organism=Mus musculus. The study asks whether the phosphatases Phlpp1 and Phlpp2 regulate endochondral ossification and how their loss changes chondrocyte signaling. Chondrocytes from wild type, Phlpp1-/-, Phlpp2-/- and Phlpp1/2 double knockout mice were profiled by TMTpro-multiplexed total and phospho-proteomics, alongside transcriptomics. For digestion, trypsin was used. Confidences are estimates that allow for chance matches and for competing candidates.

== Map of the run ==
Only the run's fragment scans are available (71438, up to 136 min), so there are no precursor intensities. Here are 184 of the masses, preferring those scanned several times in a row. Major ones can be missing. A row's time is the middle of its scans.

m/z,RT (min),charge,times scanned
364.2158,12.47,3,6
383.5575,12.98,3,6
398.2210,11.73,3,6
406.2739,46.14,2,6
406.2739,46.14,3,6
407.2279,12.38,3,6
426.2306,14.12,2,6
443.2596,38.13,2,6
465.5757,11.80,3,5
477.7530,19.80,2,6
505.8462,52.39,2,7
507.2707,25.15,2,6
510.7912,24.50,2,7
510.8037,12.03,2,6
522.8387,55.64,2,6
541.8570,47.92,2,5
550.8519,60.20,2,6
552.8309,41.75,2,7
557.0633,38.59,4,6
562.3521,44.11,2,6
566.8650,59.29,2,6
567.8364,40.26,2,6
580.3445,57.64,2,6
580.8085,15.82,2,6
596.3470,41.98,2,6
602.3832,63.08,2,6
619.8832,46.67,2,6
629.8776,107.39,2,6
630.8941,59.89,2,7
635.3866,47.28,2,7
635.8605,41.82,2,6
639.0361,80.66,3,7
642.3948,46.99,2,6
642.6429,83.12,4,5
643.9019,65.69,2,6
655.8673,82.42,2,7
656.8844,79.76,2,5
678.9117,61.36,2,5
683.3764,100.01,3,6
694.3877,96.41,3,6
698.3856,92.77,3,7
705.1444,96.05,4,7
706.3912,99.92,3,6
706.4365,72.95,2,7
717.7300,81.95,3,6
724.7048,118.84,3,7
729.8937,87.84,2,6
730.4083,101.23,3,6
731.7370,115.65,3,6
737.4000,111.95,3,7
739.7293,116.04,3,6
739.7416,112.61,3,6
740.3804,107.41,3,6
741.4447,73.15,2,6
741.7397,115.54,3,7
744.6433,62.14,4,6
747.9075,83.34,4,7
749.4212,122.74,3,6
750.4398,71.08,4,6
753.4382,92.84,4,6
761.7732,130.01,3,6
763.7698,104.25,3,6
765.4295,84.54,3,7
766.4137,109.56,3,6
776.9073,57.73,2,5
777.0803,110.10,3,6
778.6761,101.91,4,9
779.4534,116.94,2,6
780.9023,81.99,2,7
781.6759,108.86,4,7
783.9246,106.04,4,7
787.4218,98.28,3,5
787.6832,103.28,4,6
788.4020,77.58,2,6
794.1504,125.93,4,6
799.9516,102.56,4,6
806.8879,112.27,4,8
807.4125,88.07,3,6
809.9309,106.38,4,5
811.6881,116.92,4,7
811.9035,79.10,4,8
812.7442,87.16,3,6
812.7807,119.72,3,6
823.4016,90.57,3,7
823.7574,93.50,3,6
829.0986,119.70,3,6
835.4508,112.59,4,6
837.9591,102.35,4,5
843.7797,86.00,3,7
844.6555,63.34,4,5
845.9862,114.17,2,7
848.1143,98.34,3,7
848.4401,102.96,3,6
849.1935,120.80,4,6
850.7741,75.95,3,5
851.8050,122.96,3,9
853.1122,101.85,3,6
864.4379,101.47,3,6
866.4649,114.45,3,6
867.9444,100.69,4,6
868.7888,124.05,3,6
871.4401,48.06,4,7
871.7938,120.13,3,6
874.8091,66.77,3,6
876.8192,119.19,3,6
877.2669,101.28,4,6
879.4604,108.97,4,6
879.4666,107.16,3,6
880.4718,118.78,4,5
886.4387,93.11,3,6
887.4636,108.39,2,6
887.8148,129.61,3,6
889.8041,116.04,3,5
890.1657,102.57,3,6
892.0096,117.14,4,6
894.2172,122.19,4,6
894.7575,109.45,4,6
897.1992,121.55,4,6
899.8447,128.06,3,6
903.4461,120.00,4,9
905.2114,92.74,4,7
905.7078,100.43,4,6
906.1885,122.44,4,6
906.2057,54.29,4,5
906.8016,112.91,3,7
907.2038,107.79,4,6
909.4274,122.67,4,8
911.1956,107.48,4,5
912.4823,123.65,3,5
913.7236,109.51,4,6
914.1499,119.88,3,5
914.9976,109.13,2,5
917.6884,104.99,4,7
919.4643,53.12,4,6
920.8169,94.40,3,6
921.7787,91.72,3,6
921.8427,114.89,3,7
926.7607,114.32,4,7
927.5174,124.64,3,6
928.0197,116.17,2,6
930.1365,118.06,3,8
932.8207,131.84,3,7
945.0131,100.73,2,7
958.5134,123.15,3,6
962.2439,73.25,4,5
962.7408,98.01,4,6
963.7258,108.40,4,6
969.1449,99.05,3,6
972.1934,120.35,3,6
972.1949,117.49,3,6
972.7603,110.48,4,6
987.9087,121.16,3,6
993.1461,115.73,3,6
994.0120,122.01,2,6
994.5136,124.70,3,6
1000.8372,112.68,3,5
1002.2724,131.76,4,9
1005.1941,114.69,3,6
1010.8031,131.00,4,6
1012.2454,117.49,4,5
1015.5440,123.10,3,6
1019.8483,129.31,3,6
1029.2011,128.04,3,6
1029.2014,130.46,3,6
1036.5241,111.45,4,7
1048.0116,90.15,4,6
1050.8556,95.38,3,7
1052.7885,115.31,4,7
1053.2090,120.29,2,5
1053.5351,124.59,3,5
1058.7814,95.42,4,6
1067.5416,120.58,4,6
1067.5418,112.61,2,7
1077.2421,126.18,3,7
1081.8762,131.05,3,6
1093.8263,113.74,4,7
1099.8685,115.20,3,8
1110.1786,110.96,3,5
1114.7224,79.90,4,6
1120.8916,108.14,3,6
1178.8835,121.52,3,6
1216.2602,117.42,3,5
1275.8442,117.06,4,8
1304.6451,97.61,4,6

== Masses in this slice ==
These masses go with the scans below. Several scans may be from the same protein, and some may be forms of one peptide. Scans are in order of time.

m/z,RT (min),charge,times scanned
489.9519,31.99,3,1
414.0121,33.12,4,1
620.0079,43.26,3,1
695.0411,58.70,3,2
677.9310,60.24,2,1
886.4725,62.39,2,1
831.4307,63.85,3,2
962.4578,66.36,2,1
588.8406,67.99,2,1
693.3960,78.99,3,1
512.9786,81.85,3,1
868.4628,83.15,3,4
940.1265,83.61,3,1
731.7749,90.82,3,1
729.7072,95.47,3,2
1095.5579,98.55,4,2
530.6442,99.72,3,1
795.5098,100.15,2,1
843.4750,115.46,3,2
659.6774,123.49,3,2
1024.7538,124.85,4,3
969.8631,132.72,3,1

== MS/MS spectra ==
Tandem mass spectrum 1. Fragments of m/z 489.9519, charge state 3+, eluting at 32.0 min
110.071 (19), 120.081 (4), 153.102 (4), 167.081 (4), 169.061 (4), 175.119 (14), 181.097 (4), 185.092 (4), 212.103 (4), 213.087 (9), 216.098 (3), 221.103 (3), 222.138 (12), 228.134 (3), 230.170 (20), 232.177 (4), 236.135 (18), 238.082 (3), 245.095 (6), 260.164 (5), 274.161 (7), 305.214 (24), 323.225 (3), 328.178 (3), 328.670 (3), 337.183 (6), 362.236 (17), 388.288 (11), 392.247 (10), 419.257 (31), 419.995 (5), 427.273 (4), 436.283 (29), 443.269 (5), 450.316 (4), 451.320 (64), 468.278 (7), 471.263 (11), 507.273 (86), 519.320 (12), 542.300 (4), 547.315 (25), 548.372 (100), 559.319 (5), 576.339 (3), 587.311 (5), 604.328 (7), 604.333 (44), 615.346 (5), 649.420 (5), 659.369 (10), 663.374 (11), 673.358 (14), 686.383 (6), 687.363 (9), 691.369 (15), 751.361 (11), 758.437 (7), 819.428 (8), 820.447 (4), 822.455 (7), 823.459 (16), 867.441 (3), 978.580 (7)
Assignment: (+304.21)-GGQGSQTPK(+304.21)
Confidence: 99%
Peak annotations: 451.320 -> y_1; 548.372 -> y_2; 649.420 -> y_3; 362.236 -> b_1; 419.257 -> b_2; 547.315 -> b_3; 604.333 -> b_4; 691.369 -> b_5; 819.428 -> b_6; 587.311 -> b_4-NH3; 673.358 -> b_5-H2O; 519.320 -> a_3; 576.339 -> a_4; 663.374 -> a_5; 216.098 -> internal SQ; 305.214 -> intact tag

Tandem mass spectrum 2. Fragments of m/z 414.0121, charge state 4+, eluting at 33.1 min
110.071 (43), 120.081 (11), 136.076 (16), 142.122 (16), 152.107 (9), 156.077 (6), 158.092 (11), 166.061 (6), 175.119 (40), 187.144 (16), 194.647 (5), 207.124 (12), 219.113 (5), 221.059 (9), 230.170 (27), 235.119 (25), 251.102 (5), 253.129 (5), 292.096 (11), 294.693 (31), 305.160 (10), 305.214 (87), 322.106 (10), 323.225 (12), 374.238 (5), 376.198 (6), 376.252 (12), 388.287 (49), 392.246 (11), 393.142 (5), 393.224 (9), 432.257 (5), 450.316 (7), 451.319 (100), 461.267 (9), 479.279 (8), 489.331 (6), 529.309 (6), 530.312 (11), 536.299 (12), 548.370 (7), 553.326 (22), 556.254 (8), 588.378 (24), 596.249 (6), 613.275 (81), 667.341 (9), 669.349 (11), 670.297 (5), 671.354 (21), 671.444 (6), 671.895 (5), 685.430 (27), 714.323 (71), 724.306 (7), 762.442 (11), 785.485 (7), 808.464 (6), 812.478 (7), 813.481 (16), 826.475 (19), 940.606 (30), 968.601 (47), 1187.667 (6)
Assignment: (+304.21)-SSGK(+304.21)PHK(+304.21)
Confidence: 99%
Peak annotations: 451.319 -> y_1; 588.378 -> y_2; 294.693 -> y_2²⁺; 685.430 -> y_3; 392.246 -> b_1; 479.279 -> b_2; 536.299 -> b_3; 968.601 -> b_4; 461.267 -> b_2-H2O; 940.606 -> a_4; 110.071 -> Imm-H; 305.214 -> intact tag

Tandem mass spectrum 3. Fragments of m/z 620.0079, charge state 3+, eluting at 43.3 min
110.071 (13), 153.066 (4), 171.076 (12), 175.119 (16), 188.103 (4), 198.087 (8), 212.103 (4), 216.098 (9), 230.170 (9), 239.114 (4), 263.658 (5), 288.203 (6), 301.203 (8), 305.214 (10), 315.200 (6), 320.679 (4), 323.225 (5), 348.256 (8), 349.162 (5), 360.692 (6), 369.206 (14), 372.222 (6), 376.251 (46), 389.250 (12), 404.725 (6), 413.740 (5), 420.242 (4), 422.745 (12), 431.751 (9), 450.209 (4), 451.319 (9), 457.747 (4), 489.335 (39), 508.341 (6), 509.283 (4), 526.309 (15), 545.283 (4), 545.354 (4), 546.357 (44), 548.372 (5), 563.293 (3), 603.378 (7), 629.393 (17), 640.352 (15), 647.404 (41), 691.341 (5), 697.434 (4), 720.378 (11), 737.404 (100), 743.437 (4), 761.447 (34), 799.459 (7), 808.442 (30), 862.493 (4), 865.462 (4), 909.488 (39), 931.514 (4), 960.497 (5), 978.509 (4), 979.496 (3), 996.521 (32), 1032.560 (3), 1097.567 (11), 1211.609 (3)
Assignment: (+304.21)-ALGTNTSTAPNHTLR
Confidence: 99%
Peak annotations: 175.119 -> y_1; 288.203 -> y_2; 389.250 -> y_3; 526.309 -> y_4; 263.658 -> y_4²⁺; 640.352 -> y_5; 320.679 -> y_5²⁺; 737.404 -> y_6; 369.206 -> y_6²⁺; 808.442 -> y_7; 404.725 -> y_7²⁺; 909.488 -> y_8; 996.521 -> y_9; 1097.567 -> y_10; 1211.609 -> y_11; 376.251 -> b_1; 489.335 -> b_2; 546.357 -> b_3; 647.404 -> b_4; 761.447 -> b_5; 862.493 -> b_6; 372.222 -> y_3-NH3; 509.283 -> y_4-NH3; 720.378 -> y_6-NH3; 360.692 -> y_6-NH3²⁺; 978.509 -> y_9-H2O; 979.496 -> y_9-NH3; 629.393 -> b_4-H2O; 743.437 -> b_5-H2O; 931.514 -> b_7-H2O; 1032.560 -> b_8-H2O; 348.256 -> a_1; 188.103 -> internal TN-CO; 198.087 -> internal TN-H2O; 212.103 -> internal PN; 216.098 -> internal TN; 239.114 -> internal HT; 349.162 -> internal PNH; 450.209 -> internal PNHT; 563.293 -> internal PNHTL; 110.071 -> Imm-H; 305.214 -> intact tag

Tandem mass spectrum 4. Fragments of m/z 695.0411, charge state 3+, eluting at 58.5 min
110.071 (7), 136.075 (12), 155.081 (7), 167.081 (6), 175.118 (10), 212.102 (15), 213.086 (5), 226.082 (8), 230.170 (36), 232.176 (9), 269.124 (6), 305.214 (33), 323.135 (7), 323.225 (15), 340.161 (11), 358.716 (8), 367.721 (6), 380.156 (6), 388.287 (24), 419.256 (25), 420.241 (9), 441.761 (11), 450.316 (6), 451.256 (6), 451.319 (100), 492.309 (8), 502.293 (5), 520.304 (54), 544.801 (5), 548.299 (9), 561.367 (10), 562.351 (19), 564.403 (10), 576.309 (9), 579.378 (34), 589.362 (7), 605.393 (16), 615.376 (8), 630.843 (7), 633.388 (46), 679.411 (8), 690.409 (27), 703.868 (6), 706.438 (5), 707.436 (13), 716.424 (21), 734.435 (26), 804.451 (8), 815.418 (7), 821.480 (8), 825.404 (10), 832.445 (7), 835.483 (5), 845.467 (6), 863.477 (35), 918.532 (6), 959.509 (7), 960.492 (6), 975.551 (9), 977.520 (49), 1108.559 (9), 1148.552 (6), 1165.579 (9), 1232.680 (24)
Assignment: (+304.21)-NTLTENMGPNQQK(+304.21)
Confidence: 99%
Peak annotations: 451.319 -> y_1; 579.378 -> y_2; 707.436 -> y_3; 821.480 -> y_4; 918.532 -> y_5; 975.551 -> y_6; 419.256 -> b_1; 520.304 -> b_2; 633.388 -> b_3; 734.435 -> b_4; 863.477 -> b_5; 977.520 -> b_6; 1108.559 -> b_7; 1165.579 -> b_8; 561.367 -> y_2-H2O; 562.351 -> y_2-NH3; 690.409 -> y_3-NH3; 804.451 -> y_4-NH3; 451.256 -> y_5-NH3²⁺; 502.293 -> b_2-H2O; 615.376 -> b_3-H2O; 716.424 -> b_4-H2O; 845.467 -> b_5-H2O; 959.509 -> b_6-H2O; 960.492 -> b_6-NH3; 1148.552 -> b_8-NH3; 492.309 -> a_2; 605.393 -> a_3; 706.438 -> a_4; 835.483 -> a_5; 155.081 -> internal GP; 212.102 -> internal PN; 269.124 -> internal GPN; 340.161 -> internal PNQ; 305.214 -> intact tag

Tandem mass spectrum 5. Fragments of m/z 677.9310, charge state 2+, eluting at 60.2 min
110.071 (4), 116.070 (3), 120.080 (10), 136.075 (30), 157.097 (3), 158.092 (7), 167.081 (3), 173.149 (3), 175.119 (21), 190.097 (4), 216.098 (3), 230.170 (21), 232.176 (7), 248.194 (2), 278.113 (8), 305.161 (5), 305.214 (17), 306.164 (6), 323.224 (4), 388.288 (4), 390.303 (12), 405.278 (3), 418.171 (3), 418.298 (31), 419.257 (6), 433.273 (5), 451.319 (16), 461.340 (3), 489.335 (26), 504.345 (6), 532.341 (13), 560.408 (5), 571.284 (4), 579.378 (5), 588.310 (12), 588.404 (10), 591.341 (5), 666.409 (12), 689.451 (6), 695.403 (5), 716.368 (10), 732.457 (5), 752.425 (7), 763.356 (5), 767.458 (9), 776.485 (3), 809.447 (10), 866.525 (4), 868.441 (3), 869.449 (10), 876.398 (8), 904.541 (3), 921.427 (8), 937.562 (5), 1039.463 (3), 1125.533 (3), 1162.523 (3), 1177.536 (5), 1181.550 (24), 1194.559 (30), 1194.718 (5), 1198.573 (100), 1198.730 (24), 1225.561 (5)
Assignment: (+304.21)-IAVTSQK(+304.21)
Confidence: 90%
Not ruled out: (+304.21)-LAVTSQK(+304.21) 5%
The I/L forms fit the peaks equally well.
Peak annotations (best match): 451.319 -> y_1; 579.378 -> y_2; 666.409 -> y_3; 767.458 -> y_4; 866.525 -> y_5; 937.562 -> y_6; 418.298 -> b_1; 489.335 -> b_2; 588.404 -> b_3; 689.451 -> b_4; 776.485 -> b_5; 904.541 -> b_6; 390.303 -> a_1; 461.340 -> a_2; 560.408 -> a_3; 305.214 -> intact tag

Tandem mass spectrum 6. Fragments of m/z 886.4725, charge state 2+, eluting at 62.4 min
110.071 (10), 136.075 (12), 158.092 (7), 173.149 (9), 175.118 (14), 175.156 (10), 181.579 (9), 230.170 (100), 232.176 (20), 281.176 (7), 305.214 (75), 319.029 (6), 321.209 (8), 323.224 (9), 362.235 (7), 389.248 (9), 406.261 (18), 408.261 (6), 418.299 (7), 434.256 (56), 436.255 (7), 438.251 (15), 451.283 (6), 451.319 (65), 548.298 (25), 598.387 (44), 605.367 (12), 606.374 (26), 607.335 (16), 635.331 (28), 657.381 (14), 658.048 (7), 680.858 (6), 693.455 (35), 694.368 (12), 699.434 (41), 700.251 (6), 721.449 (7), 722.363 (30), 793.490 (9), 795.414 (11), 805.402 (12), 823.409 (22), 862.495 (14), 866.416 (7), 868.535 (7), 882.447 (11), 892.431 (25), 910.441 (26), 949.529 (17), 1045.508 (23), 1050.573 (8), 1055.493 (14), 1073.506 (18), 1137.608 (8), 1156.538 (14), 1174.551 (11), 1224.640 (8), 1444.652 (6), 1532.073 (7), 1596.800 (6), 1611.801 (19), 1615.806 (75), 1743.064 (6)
Assignment: (+304.21)-ENSSTSYTFK(+304.21)
Confidence: 99%
Peak annotations: 451.319 -> y_1; 598.387 -> y_2; 699.434 -> y_3; 862.495 -> y_4; 949.529 -> y_5; 1050.573 -> y_6; 1137.608 -> y_7; 1224.640 -> y_8; 434.256 -> b_1; 548.298 -> b_2; 635.331 -> b_3; 722.363 -> b_4; 823.409 -> b_5; 910.441 -> b_6; 1073.506 -> b_7; 1174.551 -> b_8; 805.402 -> b_5-H2O; 892.431 -> b_6-H2O; 1055.493 -> b_7-H2O; 1156.538 -> b_8-H2O; 406.261 -> a_1; 607.335 -> a_3; 694.368 -> a_4; 795.414 -> a_5; 882.447 -> a_6; 1045.508 -> a_7; 136.075 -> Imm-Y; 305.214 -> intact tag

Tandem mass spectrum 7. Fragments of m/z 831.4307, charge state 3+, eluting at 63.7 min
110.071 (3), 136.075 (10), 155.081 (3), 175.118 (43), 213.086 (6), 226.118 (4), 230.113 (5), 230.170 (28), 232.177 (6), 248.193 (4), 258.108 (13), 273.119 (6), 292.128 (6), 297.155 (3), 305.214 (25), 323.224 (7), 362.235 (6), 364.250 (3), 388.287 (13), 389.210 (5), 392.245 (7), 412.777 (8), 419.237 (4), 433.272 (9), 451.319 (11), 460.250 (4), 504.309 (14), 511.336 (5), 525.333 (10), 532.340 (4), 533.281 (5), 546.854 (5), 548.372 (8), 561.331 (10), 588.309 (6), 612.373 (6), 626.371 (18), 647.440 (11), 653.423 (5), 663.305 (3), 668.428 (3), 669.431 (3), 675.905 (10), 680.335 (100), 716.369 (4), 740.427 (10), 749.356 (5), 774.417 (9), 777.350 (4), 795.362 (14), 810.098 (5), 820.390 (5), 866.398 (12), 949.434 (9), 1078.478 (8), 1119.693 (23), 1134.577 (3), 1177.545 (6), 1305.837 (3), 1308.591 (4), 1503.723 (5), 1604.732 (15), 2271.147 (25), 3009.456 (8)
Assignment: (+304.21)-SK(+304.21)PGAAMVEM(+15.99)ADGYAVDR
Confidence: 99%
Peak annotations: 175.118 -> y_1; 389.210 -> y_3; 460.250 -> y_4; 680.335 -> y_6; 795.362 -> y_7; 866.398 -> y_8; 392.245 -> b_1; 412.777 -> b_2²⁺; 525.333 -> b_5²⁺; 626.371 -> b_7²⁺; 675.905 -> b_8²⁺; 740.427 -> b_9²⁺; 273.119 -> y_2-NH3; 663.305 -> y_6-NH3; 777.350 -> y_7-H2O; 949.434 -> y_9-CH4SO; 1078.478 -> y_10-CH4SO; 1177.545 -> y_11-CH4SO; 1308.591 -> y_12-CH4SO; 1604.732 -> y_16-CH4SO; 364.250 -> a_1; 810.098 -> prec-CH4SO³⁺; 155.081 -> internal PG; 226.118 -> internal PGA; 292.128 -> internal GYA; 297.155 -> internal PGAA; 136.075 -> Imm-Y; 305.214 -> intact tag

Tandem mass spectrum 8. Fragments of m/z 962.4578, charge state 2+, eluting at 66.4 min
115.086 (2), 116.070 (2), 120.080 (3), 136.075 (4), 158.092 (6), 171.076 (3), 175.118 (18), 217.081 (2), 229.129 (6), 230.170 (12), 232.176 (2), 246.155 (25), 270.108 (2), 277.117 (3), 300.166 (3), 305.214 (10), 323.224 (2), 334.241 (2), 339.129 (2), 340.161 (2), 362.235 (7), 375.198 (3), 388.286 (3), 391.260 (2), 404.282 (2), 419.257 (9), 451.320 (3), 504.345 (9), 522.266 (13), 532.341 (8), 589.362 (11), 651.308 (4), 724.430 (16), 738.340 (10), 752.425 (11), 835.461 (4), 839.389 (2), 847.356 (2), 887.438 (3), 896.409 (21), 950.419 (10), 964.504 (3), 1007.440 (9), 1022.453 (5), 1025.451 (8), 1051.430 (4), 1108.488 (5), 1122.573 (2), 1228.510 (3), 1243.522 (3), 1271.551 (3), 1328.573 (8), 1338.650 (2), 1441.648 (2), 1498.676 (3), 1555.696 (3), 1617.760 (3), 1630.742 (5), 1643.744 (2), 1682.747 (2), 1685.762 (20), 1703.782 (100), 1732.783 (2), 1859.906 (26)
Assignment: (+304.21)-GGLGYM(+15.99)EGTSEFEAR
Confidence: 99%
Peak annotations: 175.118 -> y_1; 246.155 -> y_2; 375.198 -> y_3; 522.266 -> y_4; 651.308 -> y_5; 738.340 -> y_6; 839.389 -> y_7; 896.409 -> y_8; 1025.451 -> y_9; 362.235 -> b_1; 419.257 -> b_2; 532.341 -> b_3; 589.362 -> b_4; 752.425 -> b_5; 158.092 -> y_1-NH3; 229.129 -> y_2-NH3; 1007.440 -> y_9-H2O; 1108.488 -> y_10-CH4SO; 1271.551 -> y_11-CH4SO; 1328.573 -> y_12-CH4SO; 1441.648 -> y_13-CH4SO; 1498.676 -> y_14-CH4SO; 835.461 -> b_6-CH4SO; 964.504 -> b_7-CH4SO; 1122.573 -> b_9-CH4SO; 1338.650 -> b_11-CH4SO; 334.241 -> a_1; 391.260 -> a_2; 504.345 -> a_3; 724.430 -> a_5; 120.080 -> Imm-F; 136.075 -> Imm-Y; 305.214 -> intact tag

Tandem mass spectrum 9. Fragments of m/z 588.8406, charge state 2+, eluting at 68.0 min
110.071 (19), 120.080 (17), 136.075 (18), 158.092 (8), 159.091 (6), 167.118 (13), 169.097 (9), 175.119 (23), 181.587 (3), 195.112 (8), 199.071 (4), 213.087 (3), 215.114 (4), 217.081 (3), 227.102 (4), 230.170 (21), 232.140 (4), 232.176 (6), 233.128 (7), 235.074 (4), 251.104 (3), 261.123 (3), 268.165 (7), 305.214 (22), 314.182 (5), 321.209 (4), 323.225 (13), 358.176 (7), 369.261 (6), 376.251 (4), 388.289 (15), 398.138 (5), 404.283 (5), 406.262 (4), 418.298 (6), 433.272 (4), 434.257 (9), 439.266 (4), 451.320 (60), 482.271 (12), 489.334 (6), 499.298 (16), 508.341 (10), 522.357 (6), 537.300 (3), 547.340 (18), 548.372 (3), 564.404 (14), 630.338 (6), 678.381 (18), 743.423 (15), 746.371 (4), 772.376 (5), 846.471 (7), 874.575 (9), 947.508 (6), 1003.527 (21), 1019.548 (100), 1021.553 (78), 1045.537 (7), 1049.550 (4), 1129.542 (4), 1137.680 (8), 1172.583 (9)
Assignment: (+304.21)-ELMPAVGR
Confidence: 99%
Peak annotations: 175.119 -> y_1; 232.140 -> y_2; 499.298 -> y_5; 630.338 -> y_6; 743.423 -> y_7; 434.257 -> b_1; 547.340 -> b_2; 678.381 -> b_3; 846.471 -> b_5; 158.092 -> y_1-NH3; 215.114 -> y_2-NH3; 314.182 -> y_3-NH3; 482.271 -> y_5-NH3; 406.262 -> a_1; 305.214 -> intact tag

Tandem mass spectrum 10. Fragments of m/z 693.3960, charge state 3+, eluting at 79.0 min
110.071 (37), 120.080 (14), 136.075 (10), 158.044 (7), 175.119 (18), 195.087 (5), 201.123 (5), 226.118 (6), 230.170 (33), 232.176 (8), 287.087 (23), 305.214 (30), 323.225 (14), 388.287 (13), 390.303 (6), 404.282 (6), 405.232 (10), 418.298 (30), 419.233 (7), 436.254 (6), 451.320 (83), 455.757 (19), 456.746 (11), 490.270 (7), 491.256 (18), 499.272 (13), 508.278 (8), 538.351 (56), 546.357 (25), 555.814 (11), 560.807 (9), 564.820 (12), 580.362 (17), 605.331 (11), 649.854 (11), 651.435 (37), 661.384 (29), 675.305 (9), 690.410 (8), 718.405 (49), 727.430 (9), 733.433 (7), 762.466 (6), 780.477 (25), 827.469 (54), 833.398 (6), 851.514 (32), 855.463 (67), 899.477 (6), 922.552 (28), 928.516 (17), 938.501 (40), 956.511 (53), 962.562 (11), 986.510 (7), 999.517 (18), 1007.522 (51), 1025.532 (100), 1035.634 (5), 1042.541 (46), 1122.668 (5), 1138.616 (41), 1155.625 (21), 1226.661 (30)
Assignment: (+304.21)-LQN(+0.98)GHTSLAAELSK(+304.21)
Confidence: 99%
Peak annotations: 451.320 -> y_1; 538.351 -> y_2; 651.435 -> y_3; 780.477 -> y_4; 851.514 -> y_5; 922.552 -> y_6; 1035.634 -> y_7; 1122.668 -> y_8; 418.298 -> b_1; 546.357 -> b_2; 661.384 -> b_3; 718.405 -> b_4; 855.463 -> b_5; 956.511 -> b_6; 649.854 -> b_10²⁺; 762.466 -> y_4-H2O; 419.233 -> b_5-H2O²⁺; 938.501 -> b_6-H2O; 1025.532 -> b_7-H2O; 1138.616 -> b_8-H2O; 605.331 -> b_9-H2O²⁺; 390.303 -> a_1; 690.410 -> a_4; 827.469 -> a_5; 928.516 -> a_6; 195.087 -> internal GH; 201.123 -> internal SL; 110.071 -> Imm-H; 305.214 -> intact tag

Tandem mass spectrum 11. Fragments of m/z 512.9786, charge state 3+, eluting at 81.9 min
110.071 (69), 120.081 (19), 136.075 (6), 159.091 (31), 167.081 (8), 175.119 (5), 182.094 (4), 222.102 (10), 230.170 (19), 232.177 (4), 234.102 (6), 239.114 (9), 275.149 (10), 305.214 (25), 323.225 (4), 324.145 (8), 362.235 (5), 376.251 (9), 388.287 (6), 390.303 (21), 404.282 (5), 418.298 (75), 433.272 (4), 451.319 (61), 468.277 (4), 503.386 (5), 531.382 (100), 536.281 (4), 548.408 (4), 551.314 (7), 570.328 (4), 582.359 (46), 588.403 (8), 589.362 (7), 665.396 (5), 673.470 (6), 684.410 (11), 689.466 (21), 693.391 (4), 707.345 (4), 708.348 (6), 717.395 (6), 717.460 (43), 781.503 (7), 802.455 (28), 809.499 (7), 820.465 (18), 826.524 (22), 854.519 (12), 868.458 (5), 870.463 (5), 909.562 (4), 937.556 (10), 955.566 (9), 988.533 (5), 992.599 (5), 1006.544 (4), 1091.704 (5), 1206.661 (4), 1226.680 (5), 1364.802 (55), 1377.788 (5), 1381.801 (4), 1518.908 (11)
Assignment: (+304.21)-ILWHTMK(+304.21)
Confidence: 99%
Peak annotations: 451.319 -> y_1; 582.359 -> y_2; 820.465 -> y_4; 1006.544 -> y_5; 418.298 -> b_1; 531.382 -> b_2; 717.460 -> b_3; 854.519 -> b_4; 955.566 -> b_5; 665.396 -> y_3-H2O; 802.455 -> y_4-H2O; 988.533 -> y_5-H2O; 551.314 -> y_6-H2O²⁺; 937.556 -> b_5-H2O; 390.303 -> a_1; 503.386 -> a_2; 689.466 -> a_3; 826.524 -> a_4; 239.114 -> internal HT; 324.145 -> internal WH; 110.071 -> Imm-H; 159.091 -> Imm-W; 305.214 -> intact tag

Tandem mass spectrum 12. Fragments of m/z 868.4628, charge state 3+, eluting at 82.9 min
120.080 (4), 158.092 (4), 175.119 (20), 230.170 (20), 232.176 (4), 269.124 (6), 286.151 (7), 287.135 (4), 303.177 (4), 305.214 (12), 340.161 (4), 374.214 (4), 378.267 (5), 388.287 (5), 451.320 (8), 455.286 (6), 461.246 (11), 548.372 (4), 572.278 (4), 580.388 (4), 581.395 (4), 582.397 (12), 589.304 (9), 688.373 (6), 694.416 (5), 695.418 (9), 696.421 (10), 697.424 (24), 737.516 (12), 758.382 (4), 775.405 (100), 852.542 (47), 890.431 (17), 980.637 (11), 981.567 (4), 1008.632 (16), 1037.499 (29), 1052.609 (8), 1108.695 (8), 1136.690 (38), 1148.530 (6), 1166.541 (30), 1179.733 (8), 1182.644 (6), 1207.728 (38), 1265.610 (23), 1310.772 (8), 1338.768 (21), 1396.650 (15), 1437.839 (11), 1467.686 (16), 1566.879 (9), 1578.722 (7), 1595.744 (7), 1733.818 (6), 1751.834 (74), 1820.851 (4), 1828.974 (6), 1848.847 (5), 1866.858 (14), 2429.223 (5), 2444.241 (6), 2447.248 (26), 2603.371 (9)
Assignment: (+304.21)-K(+304.21)N(+0.98)GVQAMVEFDSVQSAQR
Confidence: 99%
Peak annotations: 175.119 -> y_1; 303.177 -> y_2; 374.214 -> y_3; 461.246 -> y_4; 589.304 -> y_5; 688.373 -> y_6; 775.405 -> y_7; 890.431 -> y_8; 1037.499 -> y_9; 1166.541 -> y_10; 1265.610 -> y_11; 1396.650 -> y_12; 1467.686 -> y_13; 1595.744 -> y_14; 1751.834 -> y_16; 1866.858 -> y_17; 737.516 -> b_1; 852.542 -> b_2; 455.286 -> b_3²⁺; 1008.632 -> b_4; 1136.690 -> b_5; 1207.728 -> b_6; 1338.768 -> b_7; 1437.839 -> b_8; 1566.879 -> b_9; 1828.974 -> b_11; 158.092 -> y_1-NH3; 286.151 -> y_2-NH3; 572.278 -> y_5-NH3; 758.382 -> y_7-NH3; 1148.530 -> y_10-H2O; 1578.722 -> y_14-NH3; 1733.818 -> y_16-H2O; 1848.847 -> y_17-H2O; 980.637 -> a_4; 1108.695 -> a_5; 1179.733 -> a_6; 1310.772 -> a_7; 2603.371 -> prec; 269.124 -> internal QSA-H2O; 287.135 -> internal QSA; 120.080 -> Imm-F; 305.214 -> intact tag

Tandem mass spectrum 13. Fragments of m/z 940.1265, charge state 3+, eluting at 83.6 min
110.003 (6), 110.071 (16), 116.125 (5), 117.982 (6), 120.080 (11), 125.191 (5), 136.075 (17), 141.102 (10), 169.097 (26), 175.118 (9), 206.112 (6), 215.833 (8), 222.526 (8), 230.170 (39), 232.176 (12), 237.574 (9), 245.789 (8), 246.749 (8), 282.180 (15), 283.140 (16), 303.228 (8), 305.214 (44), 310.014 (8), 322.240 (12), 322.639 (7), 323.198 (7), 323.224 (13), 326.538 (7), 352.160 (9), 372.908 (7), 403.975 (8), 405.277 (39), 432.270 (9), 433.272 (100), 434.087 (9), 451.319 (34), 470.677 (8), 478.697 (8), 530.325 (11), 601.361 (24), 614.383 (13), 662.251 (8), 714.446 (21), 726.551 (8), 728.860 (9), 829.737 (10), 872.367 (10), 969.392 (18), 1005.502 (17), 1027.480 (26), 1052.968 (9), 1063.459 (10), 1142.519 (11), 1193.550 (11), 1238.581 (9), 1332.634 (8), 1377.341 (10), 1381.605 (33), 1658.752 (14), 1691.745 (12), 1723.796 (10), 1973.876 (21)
Assignment: (+304.21)-QPAIMPGQSYGLEDGSC(+57.02)SYK(+304.21) plus a sodium ion in place of a proton (+21.982 Da), site not determined
Confidence: 90%
Peak annotations: 451.319 -> y_1; 614.383 -> y_2; 1005.502 -> y_6; 1691.745 -> y_12; 1973.876 -> y_15; 1052.968 -> y_16²⁺; 1193.550 -> y_19²⁺; 433.272 -> b_1; 530.325 -> b_2; 601.361 -> b_3; 714.446 -> b_4; 405.277 -> a_1; 282.180 -> internal PAI; 283.140 -> internal PGQ; 136.075 -> Imm-Y; 305.214 -> intact tag

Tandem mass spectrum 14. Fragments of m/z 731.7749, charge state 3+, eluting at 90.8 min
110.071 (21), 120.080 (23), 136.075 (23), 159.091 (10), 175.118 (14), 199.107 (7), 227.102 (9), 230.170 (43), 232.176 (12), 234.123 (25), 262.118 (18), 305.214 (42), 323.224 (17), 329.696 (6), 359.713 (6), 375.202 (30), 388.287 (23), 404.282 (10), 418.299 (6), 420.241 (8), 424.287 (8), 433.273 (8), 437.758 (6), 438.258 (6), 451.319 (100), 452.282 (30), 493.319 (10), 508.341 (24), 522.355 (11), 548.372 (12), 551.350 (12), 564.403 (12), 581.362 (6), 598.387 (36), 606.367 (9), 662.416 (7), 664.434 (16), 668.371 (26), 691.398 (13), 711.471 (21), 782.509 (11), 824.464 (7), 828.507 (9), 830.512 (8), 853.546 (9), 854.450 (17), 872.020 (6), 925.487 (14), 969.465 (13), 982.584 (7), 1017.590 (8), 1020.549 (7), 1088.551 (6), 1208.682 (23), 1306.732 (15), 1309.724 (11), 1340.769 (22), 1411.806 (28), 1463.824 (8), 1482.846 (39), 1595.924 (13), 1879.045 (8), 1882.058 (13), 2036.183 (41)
Assignment: (+304.21)-FK(+304.21)TPEEAALFK(+304.21)
Confidence: 99%
Peak annotations: 451.319 -> y_1; 598.387 -> y_2; 711.471 -> y_3; 782.509 -> y_4; 853.546 -> y_5; 982.584 -> y_6; 1208.682 -> y_8; 1309.724 -> y_9; 452.282 -> b_1; 493.319 -> b_3²⁺; 606.367 -> b_5²⁺; 1340.769 -> b_6; 1411.806 -> b_7; 1482.846 -> b_8; 1595.924 -> b_9; 581.362 -> y_2-NH3; 424.287 -> a_1; 120.080 -> Imm-F; 305.214 -> intact tag

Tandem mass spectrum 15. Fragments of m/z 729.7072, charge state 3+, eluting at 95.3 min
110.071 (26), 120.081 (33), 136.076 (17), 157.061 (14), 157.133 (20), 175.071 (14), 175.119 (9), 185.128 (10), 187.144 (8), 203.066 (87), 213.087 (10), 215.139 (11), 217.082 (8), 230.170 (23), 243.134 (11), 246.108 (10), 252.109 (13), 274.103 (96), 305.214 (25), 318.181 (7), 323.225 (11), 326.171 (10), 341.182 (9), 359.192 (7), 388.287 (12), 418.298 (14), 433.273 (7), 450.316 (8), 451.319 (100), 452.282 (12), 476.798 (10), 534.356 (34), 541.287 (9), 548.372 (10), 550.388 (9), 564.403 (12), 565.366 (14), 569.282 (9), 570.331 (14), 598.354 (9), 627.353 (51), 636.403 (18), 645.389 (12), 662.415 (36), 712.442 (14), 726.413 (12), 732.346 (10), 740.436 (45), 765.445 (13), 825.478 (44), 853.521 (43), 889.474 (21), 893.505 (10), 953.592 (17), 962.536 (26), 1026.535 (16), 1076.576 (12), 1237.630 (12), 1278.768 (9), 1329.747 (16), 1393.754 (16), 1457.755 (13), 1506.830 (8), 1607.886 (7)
Assignment: SDALETLGFLNHYQM(+15.99)K(+304.21)
Confidence: 99%
Peak annotations: 451.319 -> y_1; 598.354 -> y_2; 726.413 -> y_3; 889.474 -> y_4; 1026.535 -> y_5; 1457.755 -> y_9; 203.066 -> b_2; 274.103 -> b_3; 534.356 -> y_2-CH4SO; 662.415 -> y_3-CH4SO; 825.478 -> y_4-CH4SO; 962.536 -> y_5-CH4SO; 1076.576 -> y_6-CH4SO; 1393.754 -> y_9-CH4SO; 1506.830 -> y_10-CH4SO; 1607.886 -> y_11-CH4SO; 175.071 -> a_2; 246.108 -> a_3; 318.181 -> internal LGF; 110.071 -> Imm-H; 120.081 -> Imm-F; 136.076 -> Imm-Y; 305.214 -> intact tag

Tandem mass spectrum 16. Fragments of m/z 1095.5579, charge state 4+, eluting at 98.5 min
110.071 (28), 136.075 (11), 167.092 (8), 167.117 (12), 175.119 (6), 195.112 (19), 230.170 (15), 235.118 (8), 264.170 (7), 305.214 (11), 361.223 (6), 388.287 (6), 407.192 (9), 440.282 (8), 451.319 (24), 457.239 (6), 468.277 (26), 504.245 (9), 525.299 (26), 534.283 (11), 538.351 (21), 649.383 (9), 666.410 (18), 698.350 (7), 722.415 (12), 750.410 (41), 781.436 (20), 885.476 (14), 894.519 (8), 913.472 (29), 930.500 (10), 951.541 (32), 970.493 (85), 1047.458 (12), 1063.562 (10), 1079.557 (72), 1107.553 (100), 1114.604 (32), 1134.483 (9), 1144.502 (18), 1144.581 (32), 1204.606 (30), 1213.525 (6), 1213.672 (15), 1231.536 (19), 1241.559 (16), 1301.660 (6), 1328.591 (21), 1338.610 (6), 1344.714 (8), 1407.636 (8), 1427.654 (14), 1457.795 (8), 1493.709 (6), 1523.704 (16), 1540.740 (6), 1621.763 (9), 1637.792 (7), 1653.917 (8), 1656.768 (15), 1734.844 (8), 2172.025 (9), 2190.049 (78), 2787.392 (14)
Assignment: (+304.21)-YGPQYGHPPPPPPPPDYGPHADSPVLMVYGLDQSK(+304.21)
Confidence: 99%
Peak annotations: 451.319 -> y_1; 538.351 -> y_2; 666.410 -> y_3; 781.436 -> y_4; 894.519 -> y_5; 951.541 -> y_6; 1114.604 -> y_7; 1213.672 -> y_8; 1344.714 -> y_9; 1457.795 -> y_10; 1653.917 -> y_12; 2787.392 -> y_23; 468.277 -> b_1; 525.299 -> b_2; 750.410 -> b_4; 913.472 -> b_5; 970.493 -> b_6; 1107.553 -> b_7; 1204.606 -> b_8; 1301.660 -> b_9; 649.383 -> y_3-NH3; 1734.844 -> b_30-NH3²⁺; 440.282 -> a_1; 722.415 -> a_4; 885.476 -> a_5; 1079.557 -> a_7; 167.117 -> internal PP-CO; 195.112 -> internal PP; 235.118 -> internal HP; 407.192 -> internal PPPD; 504.245 -> internal PPPPD; 110.071 -> Imm-H; 136.075 -> Imm-Y; 305.214 -> intact tag

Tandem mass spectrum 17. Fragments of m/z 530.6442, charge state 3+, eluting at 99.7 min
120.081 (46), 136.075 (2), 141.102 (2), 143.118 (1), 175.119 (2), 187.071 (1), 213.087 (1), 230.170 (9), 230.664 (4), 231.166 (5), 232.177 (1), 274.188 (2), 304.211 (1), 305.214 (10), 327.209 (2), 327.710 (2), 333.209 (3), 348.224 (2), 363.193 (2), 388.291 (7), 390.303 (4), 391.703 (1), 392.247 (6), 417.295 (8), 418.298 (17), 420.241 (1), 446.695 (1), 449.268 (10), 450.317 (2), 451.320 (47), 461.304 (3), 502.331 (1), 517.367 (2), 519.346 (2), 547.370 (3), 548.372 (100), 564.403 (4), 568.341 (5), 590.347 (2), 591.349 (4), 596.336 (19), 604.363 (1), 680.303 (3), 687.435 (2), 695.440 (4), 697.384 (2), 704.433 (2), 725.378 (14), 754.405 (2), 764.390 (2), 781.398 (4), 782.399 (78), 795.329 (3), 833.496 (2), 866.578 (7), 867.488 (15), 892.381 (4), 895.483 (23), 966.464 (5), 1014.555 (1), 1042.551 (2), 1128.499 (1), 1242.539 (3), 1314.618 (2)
Assignment: (+304.21)-SGFEGLFPK(+304.21)
Confidence: 99%
Peak annotations: 451.320 -> y_1; 548.372 -> y_2; 695.440 -> y_3; 348.224 -> y_3²⁺; 392.247 -> b_1; 449.268 -> b_2; 596.336 -> b_3; 725.378 -> b_4; 782.399 -> b_5; 895.483 -> b_6; 1042.551 -> b_7; 764.390 -> b_5-H2O; 568.341 -> a_3; 697.384 -> a_4; 754.405 -> a_5; 867.488 -> a_6; 1014.555 -> a_7; 187.071 -> internal EG; 120.081 -> Imm-F; 305.214 -> intact tag

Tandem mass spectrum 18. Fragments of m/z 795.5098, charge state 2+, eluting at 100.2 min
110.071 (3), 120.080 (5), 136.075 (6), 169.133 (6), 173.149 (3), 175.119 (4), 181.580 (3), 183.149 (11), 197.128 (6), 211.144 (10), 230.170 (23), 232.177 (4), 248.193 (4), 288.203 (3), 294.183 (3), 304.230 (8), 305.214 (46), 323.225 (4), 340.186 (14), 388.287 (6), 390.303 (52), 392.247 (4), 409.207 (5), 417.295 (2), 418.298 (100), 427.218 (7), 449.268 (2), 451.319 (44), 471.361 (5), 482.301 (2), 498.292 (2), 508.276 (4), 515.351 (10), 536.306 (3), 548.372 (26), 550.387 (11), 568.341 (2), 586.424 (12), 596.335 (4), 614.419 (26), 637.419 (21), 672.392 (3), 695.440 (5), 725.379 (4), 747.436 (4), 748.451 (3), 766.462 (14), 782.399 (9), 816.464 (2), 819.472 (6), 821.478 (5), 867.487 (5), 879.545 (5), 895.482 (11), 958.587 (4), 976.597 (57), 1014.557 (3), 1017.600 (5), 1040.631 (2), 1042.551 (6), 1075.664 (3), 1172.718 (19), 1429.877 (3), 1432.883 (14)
Assignment: (+304.21)-LPVPLESVK(+304.21)
Confidence: 99%
Peak annotations: 451.319 -> y_1; 550.387 -> y_2; 637.419 -> y_3; 766.462 -> y_4; 879.545 -> y_5; 976.597 -> y_6; 1075.664 -> y_7; 1172.718 -> y_8; 418.298 -> b_1; 515.351 -> b_2; 614.419 -> b_3; 1040.631 -> b_7; 748.451 -> y_4-H2O; 958.587 -> y_6-H2O; 390.303 -> a_1; 586.424 -> a_3; 169.133 -> internal PV-CO; 183.149 -> internal PL-CO; 197.128 -> internal PV; 211.144 -> internal PL; 294.183 -> internal PVP; 340.186 -> internal PLE; 427.218 -> internal PLES; 536.306 -> internal PVPLE; 305.214 -> intact tag

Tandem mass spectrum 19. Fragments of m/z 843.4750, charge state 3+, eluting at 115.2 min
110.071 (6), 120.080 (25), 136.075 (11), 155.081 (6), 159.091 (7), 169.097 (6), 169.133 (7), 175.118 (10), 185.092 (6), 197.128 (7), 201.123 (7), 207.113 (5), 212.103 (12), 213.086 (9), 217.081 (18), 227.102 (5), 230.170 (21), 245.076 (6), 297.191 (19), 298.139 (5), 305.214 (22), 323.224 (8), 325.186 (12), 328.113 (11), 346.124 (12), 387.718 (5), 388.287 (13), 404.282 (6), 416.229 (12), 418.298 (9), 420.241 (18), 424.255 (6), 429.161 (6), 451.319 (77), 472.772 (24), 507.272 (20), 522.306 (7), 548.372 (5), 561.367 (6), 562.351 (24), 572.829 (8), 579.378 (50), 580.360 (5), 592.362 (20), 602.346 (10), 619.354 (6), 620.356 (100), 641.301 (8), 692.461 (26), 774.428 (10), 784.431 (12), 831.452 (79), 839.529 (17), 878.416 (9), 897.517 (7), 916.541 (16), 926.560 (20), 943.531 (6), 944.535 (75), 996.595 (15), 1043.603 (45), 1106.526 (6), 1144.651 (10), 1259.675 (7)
Assignment: (+304.21)-DSLPGGIVTDETLSFIQK(+304.21)
Confidence: 99%
Peak annotations: 451.319 -> y_1; 579.378 -> y_2; 692.461 -> y_3; 839.529 -> y_4; 926.560 -> y_5; 420.241 -> b_1; 507.272 -> b_2; 620.356 -> b_3; 774.428 -> b_5; 831.452 -> b_6; 944.535 -> b_7; 1043.603 -> b_8; 1144.651 -> b_9; 1259.675 -> b_10; 561.367 -> y_2-H2O; 562.351 -> y_2-NH3; 784.431 -> y_11-NH3²⁺; 602.346 -> b_3-H2O; 592.362 -> a_3; 916.541 -> a_7; 155.081 -> internal PG; 201.123 -> internal SL; 212.103 -> internal PGG; 217.081 -> internal TD; 245.076 -> internal DE; 325.186 -> internal LPGG; 328.113 -> internal TDE-H2O; 346.124 -> internal TDE; 424.255 -> internal PGGIV; 120.080 -> Imm-F; 305.214 -> intact tag

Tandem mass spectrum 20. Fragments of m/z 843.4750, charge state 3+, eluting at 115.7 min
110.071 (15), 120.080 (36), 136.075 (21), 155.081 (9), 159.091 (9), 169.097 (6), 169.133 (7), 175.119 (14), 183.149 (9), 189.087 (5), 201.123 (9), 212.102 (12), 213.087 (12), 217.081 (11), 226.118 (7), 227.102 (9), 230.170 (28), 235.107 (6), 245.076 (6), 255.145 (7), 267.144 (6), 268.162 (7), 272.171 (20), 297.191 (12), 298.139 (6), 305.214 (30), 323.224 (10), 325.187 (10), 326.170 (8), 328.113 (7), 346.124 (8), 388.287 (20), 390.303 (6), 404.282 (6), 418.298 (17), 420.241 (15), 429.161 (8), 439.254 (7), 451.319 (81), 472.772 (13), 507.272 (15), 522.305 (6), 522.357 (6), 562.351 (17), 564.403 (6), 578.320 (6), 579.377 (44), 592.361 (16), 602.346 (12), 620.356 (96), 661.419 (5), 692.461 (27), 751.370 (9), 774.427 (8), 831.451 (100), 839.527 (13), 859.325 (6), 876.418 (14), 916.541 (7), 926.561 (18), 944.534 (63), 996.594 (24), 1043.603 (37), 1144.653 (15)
The same precursor as scan 19 and at about the same time. The peaks in common include that scan's b_7, b_8, b_9, y_1, y_2, y_3, y_4 and y_5.
Assignment: (+304.21)-DSLPGGIVTDETLSFIQK(+304.21)
Confidence: 99%
Peak annotations: 451.319 -> y_1; 579.377 -> y_2; 692.461 -> y_3; 839.527 -> y_4; 926.561 -> y_5; 420.241 -> b_1; 507.272 -> b_2; 620.356 -> b_3; 774.427 -> b_5; 831.451 -> b_6; 944.534 -> b_7; 1043.603 -> b_8; 1144.653 -> b_9; 562.351 -> y_2-NH3; 602.346 -> b_3-H2O; 592.361 -> a_3; 916.541 -> a_7; 155.081 -> internal PG; 189.087 -> internal TD-CO; 201.123 -> internal SL; 212.102 -> internal PGG; 217.081 -> internal TD; 235.107 -> internal SF; 245.076 -> internal DE; 325.187 -> internal LPGG; 328.113 -> internal TDE-H2O; 346.124 -> internal TDE; 120.080 -> Imm-F; 305.214 -> intact tag

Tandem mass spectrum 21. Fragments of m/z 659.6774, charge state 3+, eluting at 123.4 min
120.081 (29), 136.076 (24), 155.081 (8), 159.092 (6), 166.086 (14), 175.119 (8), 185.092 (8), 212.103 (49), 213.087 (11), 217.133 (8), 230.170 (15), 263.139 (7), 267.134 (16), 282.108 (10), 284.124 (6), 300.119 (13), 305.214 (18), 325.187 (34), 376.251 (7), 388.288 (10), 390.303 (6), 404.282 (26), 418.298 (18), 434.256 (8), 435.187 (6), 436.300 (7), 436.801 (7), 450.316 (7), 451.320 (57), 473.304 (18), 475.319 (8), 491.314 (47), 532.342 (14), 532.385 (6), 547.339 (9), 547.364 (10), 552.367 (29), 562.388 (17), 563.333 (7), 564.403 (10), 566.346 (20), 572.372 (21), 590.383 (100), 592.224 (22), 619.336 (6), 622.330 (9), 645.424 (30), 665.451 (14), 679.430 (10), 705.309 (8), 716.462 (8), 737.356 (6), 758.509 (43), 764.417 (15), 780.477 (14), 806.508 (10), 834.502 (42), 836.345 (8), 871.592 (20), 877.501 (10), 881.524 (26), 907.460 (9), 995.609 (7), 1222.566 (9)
Assignment: (+304.21)-VSVPFPDSYEIATTF
Confidence: 90%
Peak annotations: 166.086 -> y_1; 267.134 -> y_2; 404.282 -> b_1; 491.314 -> b_2; 590.383 -> b_3; 834.502 -> b_5; 473.304 -> b_2-H2O; 572.372 -> b_3-H2O; 562.388 -> a_3; 806.508 -> a_5; 282.108 -> internal PDS-H2O; 300.119 -> internal PDS; 592.224 -> internal PDSYE; 705.309 -> internal PDSYEI; 120.081 -> Imm-F; 136.076 -> Imm-Y; 305.214 -> intact tag

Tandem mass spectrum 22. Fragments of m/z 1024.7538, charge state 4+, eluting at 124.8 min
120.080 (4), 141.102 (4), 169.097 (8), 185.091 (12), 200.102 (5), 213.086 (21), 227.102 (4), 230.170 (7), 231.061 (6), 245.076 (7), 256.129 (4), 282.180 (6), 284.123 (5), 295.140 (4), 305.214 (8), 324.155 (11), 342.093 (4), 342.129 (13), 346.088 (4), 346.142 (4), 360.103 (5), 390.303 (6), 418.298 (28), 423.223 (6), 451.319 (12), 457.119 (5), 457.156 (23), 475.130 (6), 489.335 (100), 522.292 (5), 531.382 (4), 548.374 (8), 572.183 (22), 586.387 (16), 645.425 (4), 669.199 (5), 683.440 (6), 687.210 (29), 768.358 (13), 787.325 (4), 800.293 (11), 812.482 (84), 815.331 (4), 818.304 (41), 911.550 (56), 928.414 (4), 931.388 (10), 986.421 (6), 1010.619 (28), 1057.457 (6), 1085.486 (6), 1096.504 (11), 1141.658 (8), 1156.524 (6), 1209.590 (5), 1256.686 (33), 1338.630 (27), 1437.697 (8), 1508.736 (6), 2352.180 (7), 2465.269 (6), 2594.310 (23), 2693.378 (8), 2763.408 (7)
Assignment: not identified

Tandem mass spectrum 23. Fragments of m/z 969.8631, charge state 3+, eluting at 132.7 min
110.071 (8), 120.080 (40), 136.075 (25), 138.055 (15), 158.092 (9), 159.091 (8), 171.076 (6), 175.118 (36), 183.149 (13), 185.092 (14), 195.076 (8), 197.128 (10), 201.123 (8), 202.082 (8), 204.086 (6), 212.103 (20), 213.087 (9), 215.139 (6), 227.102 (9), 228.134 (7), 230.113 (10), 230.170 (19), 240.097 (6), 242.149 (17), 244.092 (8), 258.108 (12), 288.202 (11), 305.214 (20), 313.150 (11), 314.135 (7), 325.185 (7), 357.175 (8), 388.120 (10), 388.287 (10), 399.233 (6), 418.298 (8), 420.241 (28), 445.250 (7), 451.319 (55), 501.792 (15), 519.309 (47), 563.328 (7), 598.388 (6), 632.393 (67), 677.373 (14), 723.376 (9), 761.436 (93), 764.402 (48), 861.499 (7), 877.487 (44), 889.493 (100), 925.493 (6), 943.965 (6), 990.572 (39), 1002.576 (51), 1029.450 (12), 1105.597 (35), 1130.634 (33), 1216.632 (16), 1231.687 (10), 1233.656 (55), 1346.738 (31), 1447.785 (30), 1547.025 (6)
Assignment: (+304.21)-DVIEQLQTTQTIQDILSNFQLR
Confidence: 99%
Peak annotations: 175.118 -> y_1; 288.202 -> y_2; 563.328 -> y_4; 677.373 -> y_5; 764.402 -> y_6; 877.487 -> y_7; 990.572 -> y_8; 1105.597 -> y_9; 1233.656 -> y_10; 1346.738 -> y_11; 1447.785 -> y_12; 420.241 -> b_1; 519.309 -> b_2; 632.393 -> b_3; 761.436 -> b_4; 889.493 -> b_5; 1002.576 -> b_6; 1130.634 -> b_7; 1231.687 -> b_8; 158.092 -> y_1-NH3; 399.233 -> y_3-NH3; 1216.632 -> y_10-NH3; 861.499 -> a_5; 197.128 -> internal TI-H2O; 201.123 -> internal LS; 202.082 -> internal SN; 212.103 -> internal QT-H2O; 215.139 -> internal TI; 230.113 -> internal QT; 240.097 -> internal EQ-H2O; 242.149 -> internal QL; 244.092 -> internal QD; 258.108 -> internal EQ; 357.175 -> internal IQD; 120.080 -> Imm-F; 305.214 -> intact tag

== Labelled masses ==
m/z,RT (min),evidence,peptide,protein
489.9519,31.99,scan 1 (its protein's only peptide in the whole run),(+304.21)-GGQGSQTPK(+304.21),Slc30a9 (rests on one peptide)
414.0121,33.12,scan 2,(+304.21)-SSGK(+304.21)PHK(+304.21),Baz1b
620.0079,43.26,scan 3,(+304.21)-ALGTNTSTAPNHTLR,Ranbp2
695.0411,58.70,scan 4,(+304.21)-NTLTENMGPNQQK(+304.21),Ranbp2
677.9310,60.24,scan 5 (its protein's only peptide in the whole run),(+304.21)-IAVTSQK(+304.21),Cep290 (or a close relative) (rests on one peptide)
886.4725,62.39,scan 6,(+304.21)-ENSSTSYTFK(+304.21),Ranbp2
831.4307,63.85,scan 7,(+304.21)-SK(+304.21)PGAAMVEM(+15.99)ADGYAVDR,Hnrnpl
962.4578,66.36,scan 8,(+304.21)-GGLGYM(+15.99)EGTSEFEAR,Baz1b
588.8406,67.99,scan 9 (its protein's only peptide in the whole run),(+304.21)-ELMPAVGR,Herc4 (rests on one peptide)
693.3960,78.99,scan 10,(+304.21)-LQN(+0.98)GHTSLAAELSK(+304.21),Ranbp2
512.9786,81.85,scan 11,(+304.21)-ILWHTMK(+304.21),Ranbp2
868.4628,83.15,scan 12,(+304.21)-K(+304.21)N(+0.98)GVQAMVEFDSVQSAQR,Hnrnpl
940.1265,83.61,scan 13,(+304.21)-QPAIMPGQSYGLEDGSC(+57.02)SYK(+304.21) + a sodium ion in place of a proton (+21.982 Da) (site open),Hnrnpl
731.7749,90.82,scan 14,(+304.21)-FK(+304.21)TPEEAALFK(+304.21),Ranbp2
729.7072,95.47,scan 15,SDALETLGFLNHYQM(+15.99)K(+304.21),Hnrnpl
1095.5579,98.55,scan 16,(+304.21)-YGPQYGHPPPPPPPPDYGPHADSPVLMVYGLDQSK(+304.21),Hnrnpl
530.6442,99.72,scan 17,(+304.21)-SGFEGLFPK(+304.21),Ranbp2
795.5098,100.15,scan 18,(+304.21)-LPVPLESVK(+304.21),Ranbp2
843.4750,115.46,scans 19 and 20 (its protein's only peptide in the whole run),(+304.21)-DSLPGGIVTDETLSFIQK(+304.21),Il1rap (rests on one peptide)
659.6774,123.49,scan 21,(+304.21)-VSVPFPDSYEIATTF,Arxes1
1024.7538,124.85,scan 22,unknown,-
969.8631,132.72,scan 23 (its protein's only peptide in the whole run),(+304.21)-DVIEQLQTTQTIQDILSNFQLR,Taf5l (rests on one peptide)

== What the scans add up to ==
- Scans 2 and 8: 2 peptides of Tyrosine-protein kinase BAZ1B (Baz1b, Q9Z277). These scans cover residues 464-470 and 1069-1083 of its 1479 residues.
- Scans 3, 4, 6, 10, 11, 14, 17 and 18: 8 peptides of E3 SUMO-protein ligase RanBP2 (Ranbp2, Q9ERU9). These scans cover residues 735-743, 1103-1115, 1279-1289, 1301-1315, 1608-1616, 2440-2449, 2789-2795 and 2876-2889 of its 3053 residues.
- Scans 7, 12, 13, 15 and 16: 5 peptides of Heterogeneous nuclear ribonucleoprotein L (Hnrnpl, Q8R081). These scans cover residues 226-243, 356-390, 414-431, 453-472 and 550-565 of its 586 residues.